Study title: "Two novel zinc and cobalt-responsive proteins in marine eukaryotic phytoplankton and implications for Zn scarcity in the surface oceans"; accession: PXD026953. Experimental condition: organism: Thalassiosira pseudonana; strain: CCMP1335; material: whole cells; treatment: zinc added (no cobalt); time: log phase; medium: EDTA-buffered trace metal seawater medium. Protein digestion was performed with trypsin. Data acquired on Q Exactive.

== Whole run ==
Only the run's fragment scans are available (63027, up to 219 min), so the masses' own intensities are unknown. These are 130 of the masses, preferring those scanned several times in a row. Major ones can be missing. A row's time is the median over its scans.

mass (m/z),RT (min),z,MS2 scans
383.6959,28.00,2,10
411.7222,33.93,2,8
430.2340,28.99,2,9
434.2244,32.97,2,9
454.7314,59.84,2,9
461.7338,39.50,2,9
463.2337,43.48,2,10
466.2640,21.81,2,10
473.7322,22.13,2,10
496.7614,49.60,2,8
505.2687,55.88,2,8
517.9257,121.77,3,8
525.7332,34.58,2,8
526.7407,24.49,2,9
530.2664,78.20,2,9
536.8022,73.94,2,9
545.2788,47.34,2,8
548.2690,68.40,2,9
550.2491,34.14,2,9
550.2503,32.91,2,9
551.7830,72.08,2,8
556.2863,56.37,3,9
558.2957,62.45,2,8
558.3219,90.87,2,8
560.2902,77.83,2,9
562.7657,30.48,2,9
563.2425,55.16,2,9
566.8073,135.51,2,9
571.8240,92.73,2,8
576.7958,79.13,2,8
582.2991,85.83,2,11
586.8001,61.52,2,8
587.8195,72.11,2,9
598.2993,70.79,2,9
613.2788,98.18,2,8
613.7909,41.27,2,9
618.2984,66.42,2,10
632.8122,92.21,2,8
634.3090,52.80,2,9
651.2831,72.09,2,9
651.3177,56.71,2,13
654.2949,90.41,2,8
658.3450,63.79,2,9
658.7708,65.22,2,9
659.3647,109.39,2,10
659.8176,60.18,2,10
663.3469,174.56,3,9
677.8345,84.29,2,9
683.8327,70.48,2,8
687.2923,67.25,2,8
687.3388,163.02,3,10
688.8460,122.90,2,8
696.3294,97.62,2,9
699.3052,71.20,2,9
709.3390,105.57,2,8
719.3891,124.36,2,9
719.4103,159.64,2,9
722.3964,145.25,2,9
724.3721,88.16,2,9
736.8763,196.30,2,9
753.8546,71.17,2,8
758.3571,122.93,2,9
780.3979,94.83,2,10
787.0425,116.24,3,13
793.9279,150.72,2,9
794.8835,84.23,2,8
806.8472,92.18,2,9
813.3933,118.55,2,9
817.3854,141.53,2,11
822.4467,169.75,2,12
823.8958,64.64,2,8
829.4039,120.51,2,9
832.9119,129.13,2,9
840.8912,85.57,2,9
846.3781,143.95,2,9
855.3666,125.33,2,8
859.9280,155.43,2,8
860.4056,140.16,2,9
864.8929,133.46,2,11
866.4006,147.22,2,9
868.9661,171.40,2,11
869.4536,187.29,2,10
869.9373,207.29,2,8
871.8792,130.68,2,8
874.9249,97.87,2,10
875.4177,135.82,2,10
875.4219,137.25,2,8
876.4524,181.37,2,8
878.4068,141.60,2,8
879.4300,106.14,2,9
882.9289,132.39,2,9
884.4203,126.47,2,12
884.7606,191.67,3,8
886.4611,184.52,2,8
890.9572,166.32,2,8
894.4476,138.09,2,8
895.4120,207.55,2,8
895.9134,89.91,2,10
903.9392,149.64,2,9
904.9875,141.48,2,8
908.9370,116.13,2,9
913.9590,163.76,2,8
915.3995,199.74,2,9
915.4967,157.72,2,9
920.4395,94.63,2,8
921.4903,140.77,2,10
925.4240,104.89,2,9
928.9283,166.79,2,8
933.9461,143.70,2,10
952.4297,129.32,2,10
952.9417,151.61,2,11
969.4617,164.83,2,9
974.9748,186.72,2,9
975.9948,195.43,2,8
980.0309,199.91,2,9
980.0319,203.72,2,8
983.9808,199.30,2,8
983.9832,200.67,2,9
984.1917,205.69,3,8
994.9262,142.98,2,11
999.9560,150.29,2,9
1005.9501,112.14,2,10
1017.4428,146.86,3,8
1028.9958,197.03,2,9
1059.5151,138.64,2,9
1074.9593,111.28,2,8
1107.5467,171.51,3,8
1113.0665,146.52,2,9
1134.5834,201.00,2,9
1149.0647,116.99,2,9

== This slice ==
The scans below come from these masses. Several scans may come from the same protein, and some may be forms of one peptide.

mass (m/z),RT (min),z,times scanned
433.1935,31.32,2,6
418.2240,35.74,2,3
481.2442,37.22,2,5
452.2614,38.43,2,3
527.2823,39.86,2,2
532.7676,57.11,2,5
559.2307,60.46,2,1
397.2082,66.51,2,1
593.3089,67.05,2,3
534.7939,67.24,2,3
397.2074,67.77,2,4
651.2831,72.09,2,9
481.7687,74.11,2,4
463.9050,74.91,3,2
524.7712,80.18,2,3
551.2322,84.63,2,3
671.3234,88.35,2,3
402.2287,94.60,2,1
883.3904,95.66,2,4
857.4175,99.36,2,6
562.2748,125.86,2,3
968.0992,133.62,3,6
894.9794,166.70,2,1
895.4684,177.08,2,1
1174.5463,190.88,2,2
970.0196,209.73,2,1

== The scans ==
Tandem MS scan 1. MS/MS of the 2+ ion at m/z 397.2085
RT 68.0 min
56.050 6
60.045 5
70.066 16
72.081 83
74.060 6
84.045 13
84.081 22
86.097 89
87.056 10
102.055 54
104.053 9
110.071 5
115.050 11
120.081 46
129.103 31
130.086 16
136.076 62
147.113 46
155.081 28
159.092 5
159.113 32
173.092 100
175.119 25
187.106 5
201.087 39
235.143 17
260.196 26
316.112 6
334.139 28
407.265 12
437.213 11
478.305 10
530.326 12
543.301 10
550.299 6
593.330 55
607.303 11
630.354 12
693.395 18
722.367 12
Peak annotations: y1 +K = 147.113; y2 +L = 260.196; y3 +F = 407.265; y4 +A = 478.305; y5 +D = 593.330; y6 +E = 722.367; b2 +AE = 201.087; b3 +D = 316.112; y1-H2O = 129.103; y1-NH3 = 130.086; a2 = 173.092; DAF internal = 334.139; imm(E-H2O) = 84.045; imm(K-NH3) = 84.081; imm(L/I) = 86.097; imm(E) = 102.055; imm(F) = 120.081
Peptide matches:
1. AEDAFLK (confident, 99%)
From: Adenosylhomocysteinase (AHC3, B8C553, Thalassiosira pseudonana)

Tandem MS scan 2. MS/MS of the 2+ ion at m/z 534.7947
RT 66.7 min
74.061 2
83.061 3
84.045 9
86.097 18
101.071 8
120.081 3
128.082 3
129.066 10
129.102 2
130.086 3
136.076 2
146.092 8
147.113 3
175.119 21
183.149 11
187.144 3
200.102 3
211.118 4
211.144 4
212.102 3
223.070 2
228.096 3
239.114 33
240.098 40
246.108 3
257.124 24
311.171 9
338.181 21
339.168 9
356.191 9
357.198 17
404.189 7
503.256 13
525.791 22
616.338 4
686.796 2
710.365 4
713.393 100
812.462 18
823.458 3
Peak annotations: y1 +R = 175.119; y3 +ND = 404.189; y4 +V = 503.256; y5 +L = 616.338; y6 +P = 713.393; y6++ = 357.198; y7 +V = 812.462; b2 +QQ = 257.124; b3 +V = 356.191; b2-H2O = 239.114; b2-NH3 = 240.098; b3-H2O = 338.181; b3-NH3 = 339.168; a1 = 101.071; p-H2O++ = 525.791; PL-CO internal = 183.149; PL internal = 211.144; imm(Q-NH3) = 84.045; imm(L/I) = 86.097
Peptide matches:
1. QQVPLVNDR (confident, 99%)
From: Cytochrome b559 subunit alpha (psbE, A0T0U2, Thalassiosira pseudonana)

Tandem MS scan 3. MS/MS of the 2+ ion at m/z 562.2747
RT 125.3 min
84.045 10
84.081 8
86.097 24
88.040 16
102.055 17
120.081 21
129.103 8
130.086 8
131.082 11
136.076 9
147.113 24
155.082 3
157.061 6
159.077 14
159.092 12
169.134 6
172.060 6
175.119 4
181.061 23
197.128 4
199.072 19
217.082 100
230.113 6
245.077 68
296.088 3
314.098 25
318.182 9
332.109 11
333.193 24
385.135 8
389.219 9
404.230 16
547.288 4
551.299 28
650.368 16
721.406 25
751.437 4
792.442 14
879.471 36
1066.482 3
Peak annotations: y1 +K = 147.113; y2 +W = 333.193; y3 +A = 404.230; y4 +F = 551.299; y5 +V = 650.368; y6 +A = 721.406; y7 +A = 792.442; y8 +S = 879.471; b2 +DE = 245.077; b3 +S = 332.109; y1-H2O = 129.103; y1-NH3 = 130.086; b3-H2O = 314.098; b4-H2O = 385.135; a1 = 88.040; a2 = 217.082; SA-CO internal = 131.082; SA internal = 159.077; SAA internal = 230.113; AVF internal = 318.182; AAVF internal = 389.219; imm(E-H2O) = 84.045; imm(K-NH3) = 84.081; imm(E) = 102.055; imm(F) = 120.081; imm(W) = 159.092
Peptide matches:
1. DESAAVFAWK (confident, 99%)
From: Adenosylhomocysteinase (AHC3, B8C553, Thalassiosira pseudonana)

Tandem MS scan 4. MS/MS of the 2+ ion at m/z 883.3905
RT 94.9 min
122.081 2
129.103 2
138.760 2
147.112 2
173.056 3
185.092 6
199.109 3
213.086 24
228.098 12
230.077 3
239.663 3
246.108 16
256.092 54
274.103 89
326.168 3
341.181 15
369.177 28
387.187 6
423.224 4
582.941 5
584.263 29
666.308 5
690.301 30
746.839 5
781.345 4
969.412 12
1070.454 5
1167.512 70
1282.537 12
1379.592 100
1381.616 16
Peak annotations: y1 +K = 147.112; y3 +EF = 423.224; y5 +NE = 666.308; y6 +D = 781.345; y8 +ST = 969.412; y9 +T = 1070.454; y10 +P = 1167.512; y10++ = 584.263; y11 +D = 1282.537; y12 +P = 1379.592; y12++ = 690.301; y13++ +L = 746.839; b2 +DG = 173.056; b3 +T = 274.103; b4 +L = 387.187; y1-H2O = 129.103; b3-H2O = 256.092; b4-H2O = 369.177; a3 = 246.108; PD-CO internal = 185.092; PT internal = 199.109; PD internal = 213.086; DN internal = 230.077; LPD internal = 326.168
Peptide matches:
1. DGTLPDPTSTDNEEFK (confident, 99%)
From: Adenosylhomocysteinase (AHC3, B8C553, Thalassiosira pseudonana)

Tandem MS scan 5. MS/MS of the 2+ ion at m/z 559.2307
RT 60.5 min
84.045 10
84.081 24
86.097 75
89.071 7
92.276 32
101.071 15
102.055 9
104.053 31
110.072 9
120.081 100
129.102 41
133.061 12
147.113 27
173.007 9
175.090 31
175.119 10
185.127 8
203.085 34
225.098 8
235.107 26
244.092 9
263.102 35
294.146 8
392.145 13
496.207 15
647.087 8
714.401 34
Peak annotations: y1 +K = 147.113; y2 +M[+15.9949] = 294.146; y4 +SD = 496.207; b2 +FD = 263.102; b3 +E = 392.145; y1-H2O = 129.102; a2 = 235.107; imm(E-H2O) = 84.045; imm(K-NH3) = 84.081; imm(E) = 102.055; imm(M) = 104.053; imm(F) = 120.081
Peptide matches:
1. FDEMVSDM[+15.9949]K (confident, 99%)
From: 14-3-3-like protein (THAPSDRAFT_26146, B8BX06, Thalassiosira pseudonana)

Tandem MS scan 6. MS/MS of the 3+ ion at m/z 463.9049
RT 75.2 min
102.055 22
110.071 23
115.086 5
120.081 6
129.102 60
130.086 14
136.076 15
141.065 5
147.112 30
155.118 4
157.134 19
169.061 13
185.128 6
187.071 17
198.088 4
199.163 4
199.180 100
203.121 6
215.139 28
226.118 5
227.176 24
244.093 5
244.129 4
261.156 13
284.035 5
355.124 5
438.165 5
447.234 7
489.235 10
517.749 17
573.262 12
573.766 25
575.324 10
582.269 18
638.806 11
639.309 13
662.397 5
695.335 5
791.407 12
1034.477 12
Peak annotations: y1 +K = 147.112; y2 +N = 261.156; y3 +W = 447.234; y4 +K = 575.324; y6 +TD = 791.407; y8++ +GE = 489.235; y9 +G = 1034.477; y9++ = 517.749; y10++ +E = 582.269; y11++ +L = 638.806; b2 +LL = 227.176; y1-H2O = 129.102; y1-NH3 = 130.086; y2-NH3 = 244.129; y10-H2O++ = 573.262; y10-NH3++ = 573.766; a2 = 199.180; EG-H2O internal = 169.061; EG internal = 187.071; EGG internal = 244.093; imm(E) = 102.055; y11++ M+1 = 639.309
Peptide matches:
1. LLEGGETDKWNK (confident, 99%)
From: Adenosylhomocysteinase (AHC3, B8C553, Thalassiosira pseudonana)

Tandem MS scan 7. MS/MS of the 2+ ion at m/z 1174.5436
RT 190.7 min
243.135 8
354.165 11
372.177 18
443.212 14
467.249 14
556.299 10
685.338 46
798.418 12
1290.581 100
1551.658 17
Peak annotations: y11 = 1290.581; b2 +EI = 243.135; b3 +E = 372.177; b5 +IA = 556.299; b6 +E = 685.338; b7 +I = 798.418; b3-H2O = 354.165; b4-H2O = 467.249; EIAE internal = 443.212
Peptide matches:
1. EIEIAEIEMPGLMNC[+57.0215]VEENK (probable, 90%)
From: Adenosylhomocysteinase (AHC3, B8C553, Thalassiosira pseudonana)

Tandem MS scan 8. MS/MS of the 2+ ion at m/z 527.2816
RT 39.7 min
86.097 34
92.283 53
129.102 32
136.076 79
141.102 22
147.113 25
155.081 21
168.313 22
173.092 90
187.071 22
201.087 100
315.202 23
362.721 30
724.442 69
Peak annotations: y1 +K = 147.113; y3 +PA = 315.202; y8 = 724.442; y8++ = 362.721; b2 +AE = 201.087; y1-H2O = 129.102; a2 = 173.092
Peptide matches:
1. AEEPAAVAPAK (probable, 85%)
From: Elongation factor Ts 1, mitochondrial (THAPSDRAFT_2892, B8BVM7, Thalassiosira pseudonana)

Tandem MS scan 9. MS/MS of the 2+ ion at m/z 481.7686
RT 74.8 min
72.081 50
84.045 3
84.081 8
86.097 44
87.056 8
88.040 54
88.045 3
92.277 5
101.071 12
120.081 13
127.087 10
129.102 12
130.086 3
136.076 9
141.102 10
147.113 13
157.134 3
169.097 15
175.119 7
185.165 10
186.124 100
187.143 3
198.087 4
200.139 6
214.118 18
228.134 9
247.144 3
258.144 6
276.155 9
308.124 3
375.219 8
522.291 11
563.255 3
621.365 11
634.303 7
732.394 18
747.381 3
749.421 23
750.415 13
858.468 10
Peak annotations: y1 +K = 147.113; y2 +E = 276.155; y3 +V = 375.219; y4 +F = 522.291; y5 +V = 621.365; y6 +Q = 749.421; b2 +NV = 214.118; y1-H2O = 129.102; y1-NH3 = 130.086; y2-H2O = 258.144; y6-NH3 = 732.394; a1 = 87.056; a2 = 186.124; VQ-CO internal = 200.139; VQ internal = 228.134; VF internal = 247.144; imm(V) = 72.081; imm(E-H2O) = 84.045; imm(K-NH3) = 84.081; imm(Q) = 101.071; imm(F) = 120.081
Peptide matches:
1. NVQVFVEK (confident, 99%)
From: Photosystem I P700 chlorophyll a apoprotein A1 (psaA, A0T0M8, Thalassiosira pseudonana)

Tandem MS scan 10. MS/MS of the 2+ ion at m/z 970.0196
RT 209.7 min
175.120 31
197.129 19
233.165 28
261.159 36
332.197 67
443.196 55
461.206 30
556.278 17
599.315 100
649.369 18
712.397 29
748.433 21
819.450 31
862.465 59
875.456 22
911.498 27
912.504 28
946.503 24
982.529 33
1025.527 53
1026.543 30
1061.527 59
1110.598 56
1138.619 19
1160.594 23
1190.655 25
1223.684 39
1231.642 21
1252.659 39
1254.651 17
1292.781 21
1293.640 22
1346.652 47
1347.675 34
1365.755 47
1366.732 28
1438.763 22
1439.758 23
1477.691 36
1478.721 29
Peak annotations: y8 = 862.465; y9 +Y = 1025.527; y10 +L = 1138.619; y11 +N = 1252.659; y12 +L = 1365.755; b4 = 461.206; b4-H2O = 443.196; b5-H2O = 556.278
Peptide matches:
1. IDMTILNLYPFEATVAK (probable, 90%)
From: Probable bifunctional purine synthesis protein (THAPSDRAFT_28330, B8C300, Thalassiosira pseudonana)

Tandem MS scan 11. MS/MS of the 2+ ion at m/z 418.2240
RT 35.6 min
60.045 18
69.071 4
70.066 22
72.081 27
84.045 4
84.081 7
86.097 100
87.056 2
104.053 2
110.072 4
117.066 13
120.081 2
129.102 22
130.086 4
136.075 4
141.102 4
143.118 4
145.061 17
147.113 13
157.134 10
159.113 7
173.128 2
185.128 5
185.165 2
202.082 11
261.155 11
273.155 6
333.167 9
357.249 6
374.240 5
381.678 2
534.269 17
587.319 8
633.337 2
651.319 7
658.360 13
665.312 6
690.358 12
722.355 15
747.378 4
Peak annotations: y1 +K = 147.113; y3 +PI = 357.249; y5 +M[+15.9949]M[+15.9949] = 651.319; y6 +A = 722.355; b2 +IA = 185.128; y1-H2O = 129.102; y1-NH3 = 130.086; y5-CH4SO = 587.319; y6-CH4SO = 658.360; a2 = 157.134; imm(P) = 70.066; imm(K-NH3) = 84.081; imm(L/I) = 86.097; imm(M) = 104.053
Peptide matches:
1. IAM[+15.9949]M[+15.9949]PIK (confident, 98%)
From: Photosystem I P700 chlorophyll a apoprotein A1 (psaA, A0T0M8, Thalassiosira pseudonana)

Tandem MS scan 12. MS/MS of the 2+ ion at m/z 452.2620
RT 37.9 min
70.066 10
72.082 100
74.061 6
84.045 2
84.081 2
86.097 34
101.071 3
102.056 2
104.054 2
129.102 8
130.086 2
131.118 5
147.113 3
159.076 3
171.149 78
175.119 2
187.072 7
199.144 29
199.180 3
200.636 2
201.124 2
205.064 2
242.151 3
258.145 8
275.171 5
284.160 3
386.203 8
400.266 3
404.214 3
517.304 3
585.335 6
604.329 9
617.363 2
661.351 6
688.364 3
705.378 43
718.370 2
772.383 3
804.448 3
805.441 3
Peak annotations: y1 +K = 147.113; y2 +Q = 275.171; y3 +E = 404.214; y4 +I = 517.304; y5 +S = 604.329; y6 +T = 705.378; y7 +V = 804.448; b2 +VV = 199.144; y1-H2O = 129.102; y1-NH3 = 130.086; y2-NH3 = 258.145; y3-H2O = 386.203; a2 = 171.149; VT internal = 201.124; imm(V) = 72.082; imm(T) = 74.061; imm(E-H2O) = 84.045; imm(K-NH3) = 84.081; imm(L/I) = 86.097; imm(Q) = 101.071; imm(E) = 102.056
Peptide matches:
1. VVTSIEQK (confident, 99%)
From: 14-3-3-like protein (THAPSDRAFT_26146, B8BX06, Thalassiosira pseudonana)

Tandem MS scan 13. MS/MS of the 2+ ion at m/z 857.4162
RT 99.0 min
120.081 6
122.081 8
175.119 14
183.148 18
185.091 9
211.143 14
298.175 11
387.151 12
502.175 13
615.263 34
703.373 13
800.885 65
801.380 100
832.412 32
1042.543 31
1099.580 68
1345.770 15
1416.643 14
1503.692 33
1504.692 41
Peak annotations: y1 +R = 175.119; y6 = 703.373; y7 +E = 832.412; y9 +PI = 1042.543; y10 +G = 1099.580; y13 +SDD = 1416.643; y14 +S = 1503.692; y15++ +P = 800.885; b2 +LP = 211.143; b3 +S = 298.175; b6 +SDD = 615.263; a2 = 183.148; PS internal = 185.091; PSSD internal = 387.151; PSSDD internal = 502.175; y15++ M+1 = 801.380; y14 M+1 = 1504.692
Peptide matches:
1. LPSSDDGPIEQTALDR (confident, 99%)
From: Chromate transporter (THAPSDRAFT_262849, B8C5S5, Thalassiosira pseudonana)

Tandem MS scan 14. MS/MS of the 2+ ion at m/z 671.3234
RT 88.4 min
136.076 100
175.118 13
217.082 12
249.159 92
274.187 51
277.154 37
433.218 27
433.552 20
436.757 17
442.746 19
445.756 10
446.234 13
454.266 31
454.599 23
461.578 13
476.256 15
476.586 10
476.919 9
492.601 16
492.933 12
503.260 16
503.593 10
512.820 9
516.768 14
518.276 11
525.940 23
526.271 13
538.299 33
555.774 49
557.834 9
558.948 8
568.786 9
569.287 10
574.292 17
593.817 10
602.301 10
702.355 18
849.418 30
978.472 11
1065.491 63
Peak annotations: y1 +R = 175.118; y2 +V = 274.187; y4 +GD = 446.234; y5 +Q = 574.292; y6 +Q = 702.355; y7 +F = 849.418; y9 +SE = 1065.491; b2 +YL = 277.154; a2 = 249.159; SE internal = 217.082; imm(Y) = 136.076
Peptide matches:
1. YLSEFQQGDVR (confident, 99%)
From: 14-3-3-like protein (THAPSDRAFT_26146, B8BX06, Thalassiosira pseudonana)

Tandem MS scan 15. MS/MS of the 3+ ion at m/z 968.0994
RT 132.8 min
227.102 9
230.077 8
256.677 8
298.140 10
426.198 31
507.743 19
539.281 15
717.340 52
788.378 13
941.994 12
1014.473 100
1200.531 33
Peak annotations: y6 = 717.340; y7 +A = 788.378; y9 +PE = 1014.473; y9++ = 507.743; y11 +GE = 1200.531; b2 +DN = 230.077; b4-H2O = 426.198; b5-H2O = 539.281; EP internal = 227.102; PEA internal = 298.140
Peptide matches:
1. DNLTLWTSDQAADAEAGEPEAPSEEK[+14.0157]N (unlikely, 20%)
2. DNLTLWTSDQAADAEAGEPEAPSE[+14.0157]EKN (unlikely, 10%)
3. DNLTLWTSDQAADAEAGEPEAPSEE[+14.0157]KN (unlikely, 10%)
From: 14-3-3-like protein (THAPSDRAFT_26146, B8BX06, Thalassiosira pseudonana), if the peptide is right

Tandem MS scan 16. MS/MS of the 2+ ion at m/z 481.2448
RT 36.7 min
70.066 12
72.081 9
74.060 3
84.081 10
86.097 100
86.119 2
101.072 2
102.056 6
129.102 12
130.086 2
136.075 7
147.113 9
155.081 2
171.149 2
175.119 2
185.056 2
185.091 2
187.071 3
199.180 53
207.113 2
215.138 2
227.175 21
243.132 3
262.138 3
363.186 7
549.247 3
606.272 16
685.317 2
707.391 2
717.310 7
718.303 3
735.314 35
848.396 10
Relative to scan 6, the neutral mass is about 428.22 Da lighter. The peaks in common include that scan's b2 and y1. Shifted by that mass: scan 6's y6 to 363.186 (y3 here), y9 to 606.272 (y6 here).
Peak annotations: y1 +K = 147.113; y2 +D = 262.138; y3 +T = 363.186; y5 +GE = 549.247; y6 +G = 606.272; y7 +E = 735.314; y8 +L = 848.396; b2 +LL = 227.175; y1-H2O = 129.102; y1-NH3 = 130.086; y7-H2O = 717.310; a2 = 199.180; EG internal = 187.071; LE-CO internal = 215.138; LE internal = 243.132; imm(T) = 74.060; imm(K-NH3) = 84.081; imm(L/I) = 86.097; imm(E) = 102.056
Peptide matches:
1. LLEGGETDK (confident, 99%)
From: Adenosylhomocysteinase (AHC3, B8C553, Thalassiosira pseudonana)

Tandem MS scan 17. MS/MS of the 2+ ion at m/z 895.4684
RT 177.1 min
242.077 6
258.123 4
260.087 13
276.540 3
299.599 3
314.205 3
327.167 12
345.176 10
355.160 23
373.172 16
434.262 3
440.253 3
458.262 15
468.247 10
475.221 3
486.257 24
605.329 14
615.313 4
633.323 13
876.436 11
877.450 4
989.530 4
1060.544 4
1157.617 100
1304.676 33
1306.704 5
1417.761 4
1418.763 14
Peak annotations: y4 = 434.262; y8 = 876.436; y9 +I = 989.530; y10 +A = 1060.544; y11 +P = 1157.617; y12 +F = 1304.676; y13 +L = 1417.761; b3 +N[+0.9840]GS = 260.087; b4 +L = 373.172; b5 +L = 486.257; b6 +F = 633.323; b3-H2O = 242.077; b4-H2O = 355.160; b5-H2O = 468.247; b6-H2O = 615.313; a4 = 345.176; a5 = 458.262; a6 = 605.329; SLL internal = 314.205
Peptide matches:
1. N[+0.9840]GSLLFPAINVNDSVTK (confident, 98%)
From: Adenosylhomocysteinase (AHC3, B8C553, Thalassiosira pseudonana)

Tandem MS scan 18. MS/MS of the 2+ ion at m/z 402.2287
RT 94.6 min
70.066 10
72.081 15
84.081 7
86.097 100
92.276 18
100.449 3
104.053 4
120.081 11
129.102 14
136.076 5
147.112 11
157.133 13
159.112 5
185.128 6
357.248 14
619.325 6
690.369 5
Against scan 11, the neutral mass is about 31.99 Da lighter. Recurring here: that scan's b2, y1 and y3. Shifted by that mass: scan 11's y5 to 619.325, y6 to 690.369.
Peak annotations: y1 +K = 147.112; y3 +PI = 357.248; y5 +MM = 619.325; y6 +A = 690.369; b2 +IA = 185.128; y1-H2O = 129.102; a2 = 157.133; imm(P) = 70.066; imm(K-NH3) = 84.081; imm(L/I) = 86.097; imm(M) = 104.053
Peptide matches:
1. IAMMPIK (probable, 95%)
From: Photosystem I P700 chlorophyll a apoprotein A1 (psaA, A0T0M8, Thalassiosira pseudonana)

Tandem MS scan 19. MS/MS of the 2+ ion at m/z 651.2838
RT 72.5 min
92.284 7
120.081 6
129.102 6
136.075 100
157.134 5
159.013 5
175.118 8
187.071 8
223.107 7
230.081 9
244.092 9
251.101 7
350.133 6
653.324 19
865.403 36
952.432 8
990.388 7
Peak annotations: y1 +R = 175.118; y5 = 653.324; y7 +PD = 865.403; y8 +S = 952.432; b2 +AD = 187.071; b3 +Y = 350.133; YS-CO internal = 223.107; YS internal = 251.101; imm(Y) = 136.075
Peptide matches:
1. ADYSPDSVEYR (confident, 99%)
From: Probable bifunctional purine synthesis protein (THAPSDRAFT_28330, B8C300, Thalassiosira pseudonana)

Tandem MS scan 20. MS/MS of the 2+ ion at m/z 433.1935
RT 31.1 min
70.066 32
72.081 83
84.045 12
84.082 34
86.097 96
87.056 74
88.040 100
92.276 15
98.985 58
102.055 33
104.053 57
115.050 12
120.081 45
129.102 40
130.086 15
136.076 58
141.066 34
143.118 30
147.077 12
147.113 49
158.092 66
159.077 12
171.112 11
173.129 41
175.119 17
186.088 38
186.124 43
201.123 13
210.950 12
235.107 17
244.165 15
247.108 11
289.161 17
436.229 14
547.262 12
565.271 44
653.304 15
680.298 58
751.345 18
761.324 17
Peak annotations: y1 +R = 175.119; y2 +N = 289.161; y3 +F = 436.229; y4 +E = 565.271; y5 +D = 680.298; b2 +NA = 186.088; y4-H2O = 547.262; a1 = 87.056; a2 = 158.092; imm(E-H2O) = 84.045; imm(D) = 88.040; imm(E) = 102.055; imm(F) = 120.081
Peptide matches:
1. NADEFNR (confident, 99%)
From: Uncharacterized protein (THAPSDRAFT_38449, B8CEX2, Thalassiosira pseudonana)

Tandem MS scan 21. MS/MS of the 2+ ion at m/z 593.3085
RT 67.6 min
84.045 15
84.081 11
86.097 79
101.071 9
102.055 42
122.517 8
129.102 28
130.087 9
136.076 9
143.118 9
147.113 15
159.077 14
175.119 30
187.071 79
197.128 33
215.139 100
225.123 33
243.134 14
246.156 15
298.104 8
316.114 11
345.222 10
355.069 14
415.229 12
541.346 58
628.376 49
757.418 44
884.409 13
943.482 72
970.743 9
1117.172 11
Peak annotations: y1 +R = 175.119; y2 +A = 246.156; y3 +V = 345.222; y5 +PV = 541.346; y6 +S = 628.376; y7 +E = 757.418; y9 +GE = 943.482; b2 +EL = 243.134; b2-H2O = 225.123; a1 = 102.055; a2 = 215.139; GE-CO internal = 159.077; GE internal = 187.071; PV internal = 197.128; GEE-H2O internal = 298.104; GEE internal = 316.114; imm(E-H2O) = 84.045; imm(L/I) = 86.097
Peptide matches:
1. ELGEESPVVAR (confident, 99%)
From: Probable bifunctional purine synthesis protein (THAPSDRAFT_28330, B8C300, Thalassiosira pseudonana)

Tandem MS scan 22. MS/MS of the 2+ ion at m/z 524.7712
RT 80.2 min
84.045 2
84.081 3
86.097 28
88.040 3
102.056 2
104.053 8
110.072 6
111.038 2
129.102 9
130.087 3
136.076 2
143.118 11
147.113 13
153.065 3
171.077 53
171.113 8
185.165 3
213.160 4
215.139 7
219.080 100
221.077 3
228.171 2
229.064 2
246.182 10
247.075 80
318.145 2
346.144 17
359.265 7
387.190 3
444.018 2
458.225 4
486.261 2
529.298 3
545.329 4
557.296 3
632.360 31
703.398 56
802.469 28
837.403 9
Peak annotations: y1 +K = 147.113; y2 +V = 246.182; y3 +L = 359.265; y5 +GE = 545.329; y6 +S = 632.360; y7 +A = 703.398; y8 +V = 802.469; b2 +DM = 247.075; b3 +V = 346.144; y1-H2O = 129.102; y1-NH3 = 130.087; y2-H2O = 228.171; b2-H2O = 229.064; a1 = 88.040; a2 = 219.080; a3 = 318.145; VA-CO internal = 143.118; VA internal = 171.113; LV-CO internal = 185.165; LV internal = 213.160; SGEL internal = 387.190; imm(E-H2O) = 84.045; imm(K-NH3) = 84.081; imm(L/I) = 86.097; imm(E) = 102.056; imm(M) = 104.053
Peptide matches:
1. DMVASGELVK (confident, 99%)
From: H15 domain-containing protein (THAPSDRAFT_9992, B8CCV4, Thalassiosira pseudonana)

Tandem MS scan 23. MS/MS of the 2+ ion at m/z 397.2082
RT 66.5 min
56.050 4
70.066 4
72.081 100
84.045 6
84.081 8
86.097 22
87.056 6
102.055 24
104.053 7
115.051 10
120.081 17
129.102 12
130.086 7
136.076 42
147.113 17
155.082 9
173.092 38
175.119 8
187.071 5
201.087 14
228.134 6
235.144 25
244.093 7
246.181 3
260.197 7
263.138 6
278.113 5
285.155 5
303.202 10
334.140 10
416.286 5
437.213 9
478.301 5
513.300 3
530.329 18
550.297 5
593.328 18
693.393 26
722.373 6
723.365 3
Same precursor as scan 1. Shared peaks include scan 1's b2, y1, y2, y4, y5 and y6.
Peak annotations: y1 +K = 147.113; y2 +L = 260.197; y4 +AF = 478.301; y5 +D = 593.328; y6 +E = 722.373; b2 +AE = 201.087; y1-H2O = 129.102; y1-NH3 = 130.086; a2 = 173.092; DAF internal = 334.140; imm(E-H2O) = 84.045; imm(K-NH3) = 84.081; imm(L/I) = 86.097; imm(E) = 102.055; imm(F) = 120.081
Peptide matches:
1. AEDAFLK (confident, 99%)
From: Adenosylhomocysteinase (AHC3, B8C553, Thalassiosira pseudonana)

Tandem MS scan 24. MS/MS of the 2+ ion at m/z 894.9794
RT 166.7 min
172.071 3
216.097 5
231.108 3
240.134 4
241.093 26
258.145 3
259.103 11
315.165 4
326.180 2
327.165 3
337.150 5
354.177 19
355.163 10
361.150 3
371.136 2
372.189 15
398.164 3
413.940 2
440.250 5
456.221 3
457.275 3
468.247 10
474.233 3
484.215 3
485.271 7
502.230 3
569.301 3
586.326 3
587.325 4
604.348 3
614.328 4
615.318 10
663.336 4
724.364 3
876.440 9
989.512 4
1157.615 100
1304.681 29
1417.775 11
Compared with scan 17, the neutral mass is about 0.98 Da lighter. Recurring here: that scan's y8, y11, y12 and y13. Moved by the same mass: scan 17's b3 to 259.103, b4 to 372.189, b5 to 485.271.
Peak annotations: y6 = 663.336; y8 +NV = 876.440; y11 +PAI = 1157.615; y12 +F = 1304.681; y13 +L = 1417.775; b2 +NG = 172.071; b3 +S = 259.103; b4 +L = 372.189; b5 +L = 485.271; b3-H2O = 241.093; b4-H2O = 354.177; b4-NH3 = 355.163; b5-NH3 = 468.247; b6-H2O = 614.328; b6-NH3 = 615.318; a3 = 231.108; a5 = 457.275; GSL-H2O internal = 240.134; GSL internal = 258.145
Peptide matches:
1. NGSLLFPAINVNDSVTK (confident, 99%)
From: Adenosylhomocysteinase (AHC3, B8C553, Thalassiosira pseudonana)

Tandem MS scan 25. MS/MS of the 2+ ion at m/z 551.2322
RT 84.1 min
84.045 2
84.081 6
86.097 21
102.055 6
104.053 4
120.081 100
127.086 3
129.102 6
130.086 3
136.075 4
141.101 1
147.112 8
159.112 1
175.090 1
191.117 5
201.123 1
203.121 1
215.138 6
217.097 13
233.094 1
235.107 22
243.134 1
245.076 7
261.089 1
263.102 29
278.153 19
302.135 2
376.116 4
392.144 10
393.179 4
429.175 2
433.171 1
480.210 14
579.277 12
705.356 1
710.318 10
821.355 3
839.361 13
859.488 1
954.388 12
Against scan 5, this peptide measures about 16.00 Da lighter. Recurring here: scan 5's b2, b3 and y1. Moved by the same mass: scan 5's y2 to 278.153, y4 to 480.210.
Peak annotations: y1 +K = 147.112; y2 +M = 278.153; y3 +D = 393.179; y4 +S = 480.210; y5 +V = 579.277; y6 +M = 710.318; y7 +E = 839.361; y8 +D = 954.388; b2 +FD = 263.102; b3 +E = 392.144; y1-H2O = 129.102; y1-NH3 = 130.086; y7-H2O = 821.355; a2 = 235.107; EM-CO internal = 233.094; DE internal = 245.076; EM internal = 261.089; VSD internal = 302.135; DEM internal = 376.116; MVSD internal = 433.171; imm(E-H2O) = 84.045; imm(K-NH3) = 84.081; imm(E) = 102.055; imm(M) = 104.053; imm(F) = 120.081
Peptide matches:
1. FDEMVSDMK (confident, 99%)
From: 14-3-3-like protein (THAPSDRAFT_26146, B8BX06, Thalassiosira pseudonana)

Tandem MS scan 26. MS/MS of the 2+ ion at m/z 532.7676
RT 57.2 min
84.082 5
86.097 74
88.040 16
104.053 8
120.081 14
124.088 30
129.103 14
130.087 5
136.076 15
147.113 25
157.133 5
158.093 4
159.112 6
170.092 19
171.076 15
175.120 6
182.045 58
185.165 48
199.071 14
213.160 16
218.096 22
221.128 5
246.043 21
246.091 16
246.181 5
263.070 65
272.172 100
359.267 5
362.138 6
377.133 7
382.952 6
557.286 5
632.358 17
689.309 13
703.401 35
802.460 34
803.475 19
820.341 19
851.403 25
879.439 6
Against scan 22, this peptide measures about 15.99 Da heavier. Recurring here: that scan's y1, y2, y3, y6, y7 and y8. Shifted by that mass: that scan's b2 to 263.070, b3 to 362.138.
Peak annotations: y1 +K = 147.113; y2 +V = 246.181; y3 +L = 359.267; y6 +SGE = 632.358; y7 +A = 703.401; y8 +V = 802.460; b2 +DM[+15.9949] = 263.070; b3 +V = 362.138; y1-H2O = 129.103; y1-NH3 = 130.087; b2-CH4SO = 199.071; a1 = 88.040; imm(K-NH3) = 84.082; imm(L/I) = 86.097; imm(M) = 104.053
Peptide matches:
1. DM[+15.9949]VASGELVK (confident, 99%)
From: H15 domain-containing protein (THAPSDRAFT_9992, B8CCV4, Thalassiosira pseudonana)

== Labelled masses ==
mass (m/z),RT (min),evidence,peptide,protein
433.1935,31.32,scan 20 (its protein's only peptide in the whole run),NADEFNR,Uncharacterized protein (B8CEX2) (rests on one peptide)
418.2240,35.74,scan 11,IAM[+15.9949]M[+15.9949]PIK,psaA
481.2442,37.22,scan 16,LLEGGETDK,AHC3
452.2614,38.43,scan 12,VVTSIEQK,14-3-3-like protein (B8BX06)
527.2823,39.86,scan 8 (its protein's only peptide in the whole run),AEEPAAVAPAK,THAPSDRAFT_2892 (rests on one peptide)
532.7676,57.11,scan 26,DM[+15.9949]VASGELVK,H15 domain-containing protein (B8CCV4)
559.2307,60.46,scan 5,FDEMVSDM[+15.9949]K,14-3-3-like protein (B8BX06)
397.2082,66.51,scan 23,AEDAFLK,AHC3
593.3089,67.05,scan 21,ELGEESPVVAR,Probable bifunctional purine synthesis protein (B8C300)
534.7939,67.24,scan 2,QQVPLVNDR,psbE
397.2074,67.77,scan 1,AEDAFLK,AHC3
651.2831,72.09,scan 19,ADYSPDSVEYR,Probable bifunctional purine synthesis protein (B8C300)
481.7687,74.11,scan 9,NVQVFVEK,psaA
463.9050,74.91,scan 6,LLEGGETDKWNK,AHC3
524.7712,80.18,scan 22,DMVASGELVK,H15 domain-containing protein (B8CCV4)
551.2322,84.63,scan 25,FDEMVSDMK,14-3-3-like protein (B8BX06)
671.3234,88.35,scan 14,YLSEFQQGDVR,14-3-3-like protein (B8BX06)
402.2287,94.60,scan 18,IAMMPIK,psaA
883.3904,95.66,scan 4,DGTLPDPTSTDNEEFK,AHC3
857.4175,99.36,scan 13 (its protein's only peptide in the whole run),LPSSDDGPIEQTALDR,Chromate transporter (B8C5S5) (rests on one peptide)
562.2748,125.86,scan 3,DESAAVFAWK,AHC3
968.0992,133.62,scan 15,DNLTLWTSDQAADAEAGEPEAPSEEK[+14.0157]N (only a guess),"14-3-3-like protein (B8BX06), if the peptide is right"
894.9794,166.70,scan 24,NGSLLFPAINVNDSVTK,AHC3
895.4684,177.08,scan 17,N[+0.9840]GSLLFPAINVNDSVTK,AHC3
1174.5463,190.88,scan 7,EIEIAEIEMPGLMNC[+57.0215]VEENK,AHC3
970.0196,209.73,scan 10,IDMTILNLYPFEATVAK,Probable bifunctional purine synthesis protein (B8C300)

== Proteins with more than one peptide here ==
- Scans 1, 3, 4, 6, 7, 16, 17, 23 and 24: 7 peptides of Adenosylhomocysteinase (AHC3, B8C553, Thalassiosira pseudonana). These scans cover residues 20-39, 94-103, 150-172, 181-192 and 217-233 of its 481 residues.
- Scans 5, 12, 14 and 25: 3 peptides of 14-3-3-like protein (THAPSDRAFT_26146, B8BX06, Thalassiosira pseudonana). These scans cover residues 19-27, 61-68 and 126-136 of its 247 residues. Scan 15 may belong here too.
- Scans 9, 11 and 18: 2 peptides of Photosystem I P700 chlorophyll a apoprotein A1 (psaA, A0T0M8, Thalassiosira pseudonana). These scans cover residues 12-19 and 521-527 of its 752 residues.
- Scans 10, 19 and 21: 3 peptides of Probable bifunctional purine synthesis protein (THAPSDRAFT_28330, B8C300, Thalassiosira pseudonana). These scans cover residues 111-127, 208-218 and 391-401 of its 616 residues.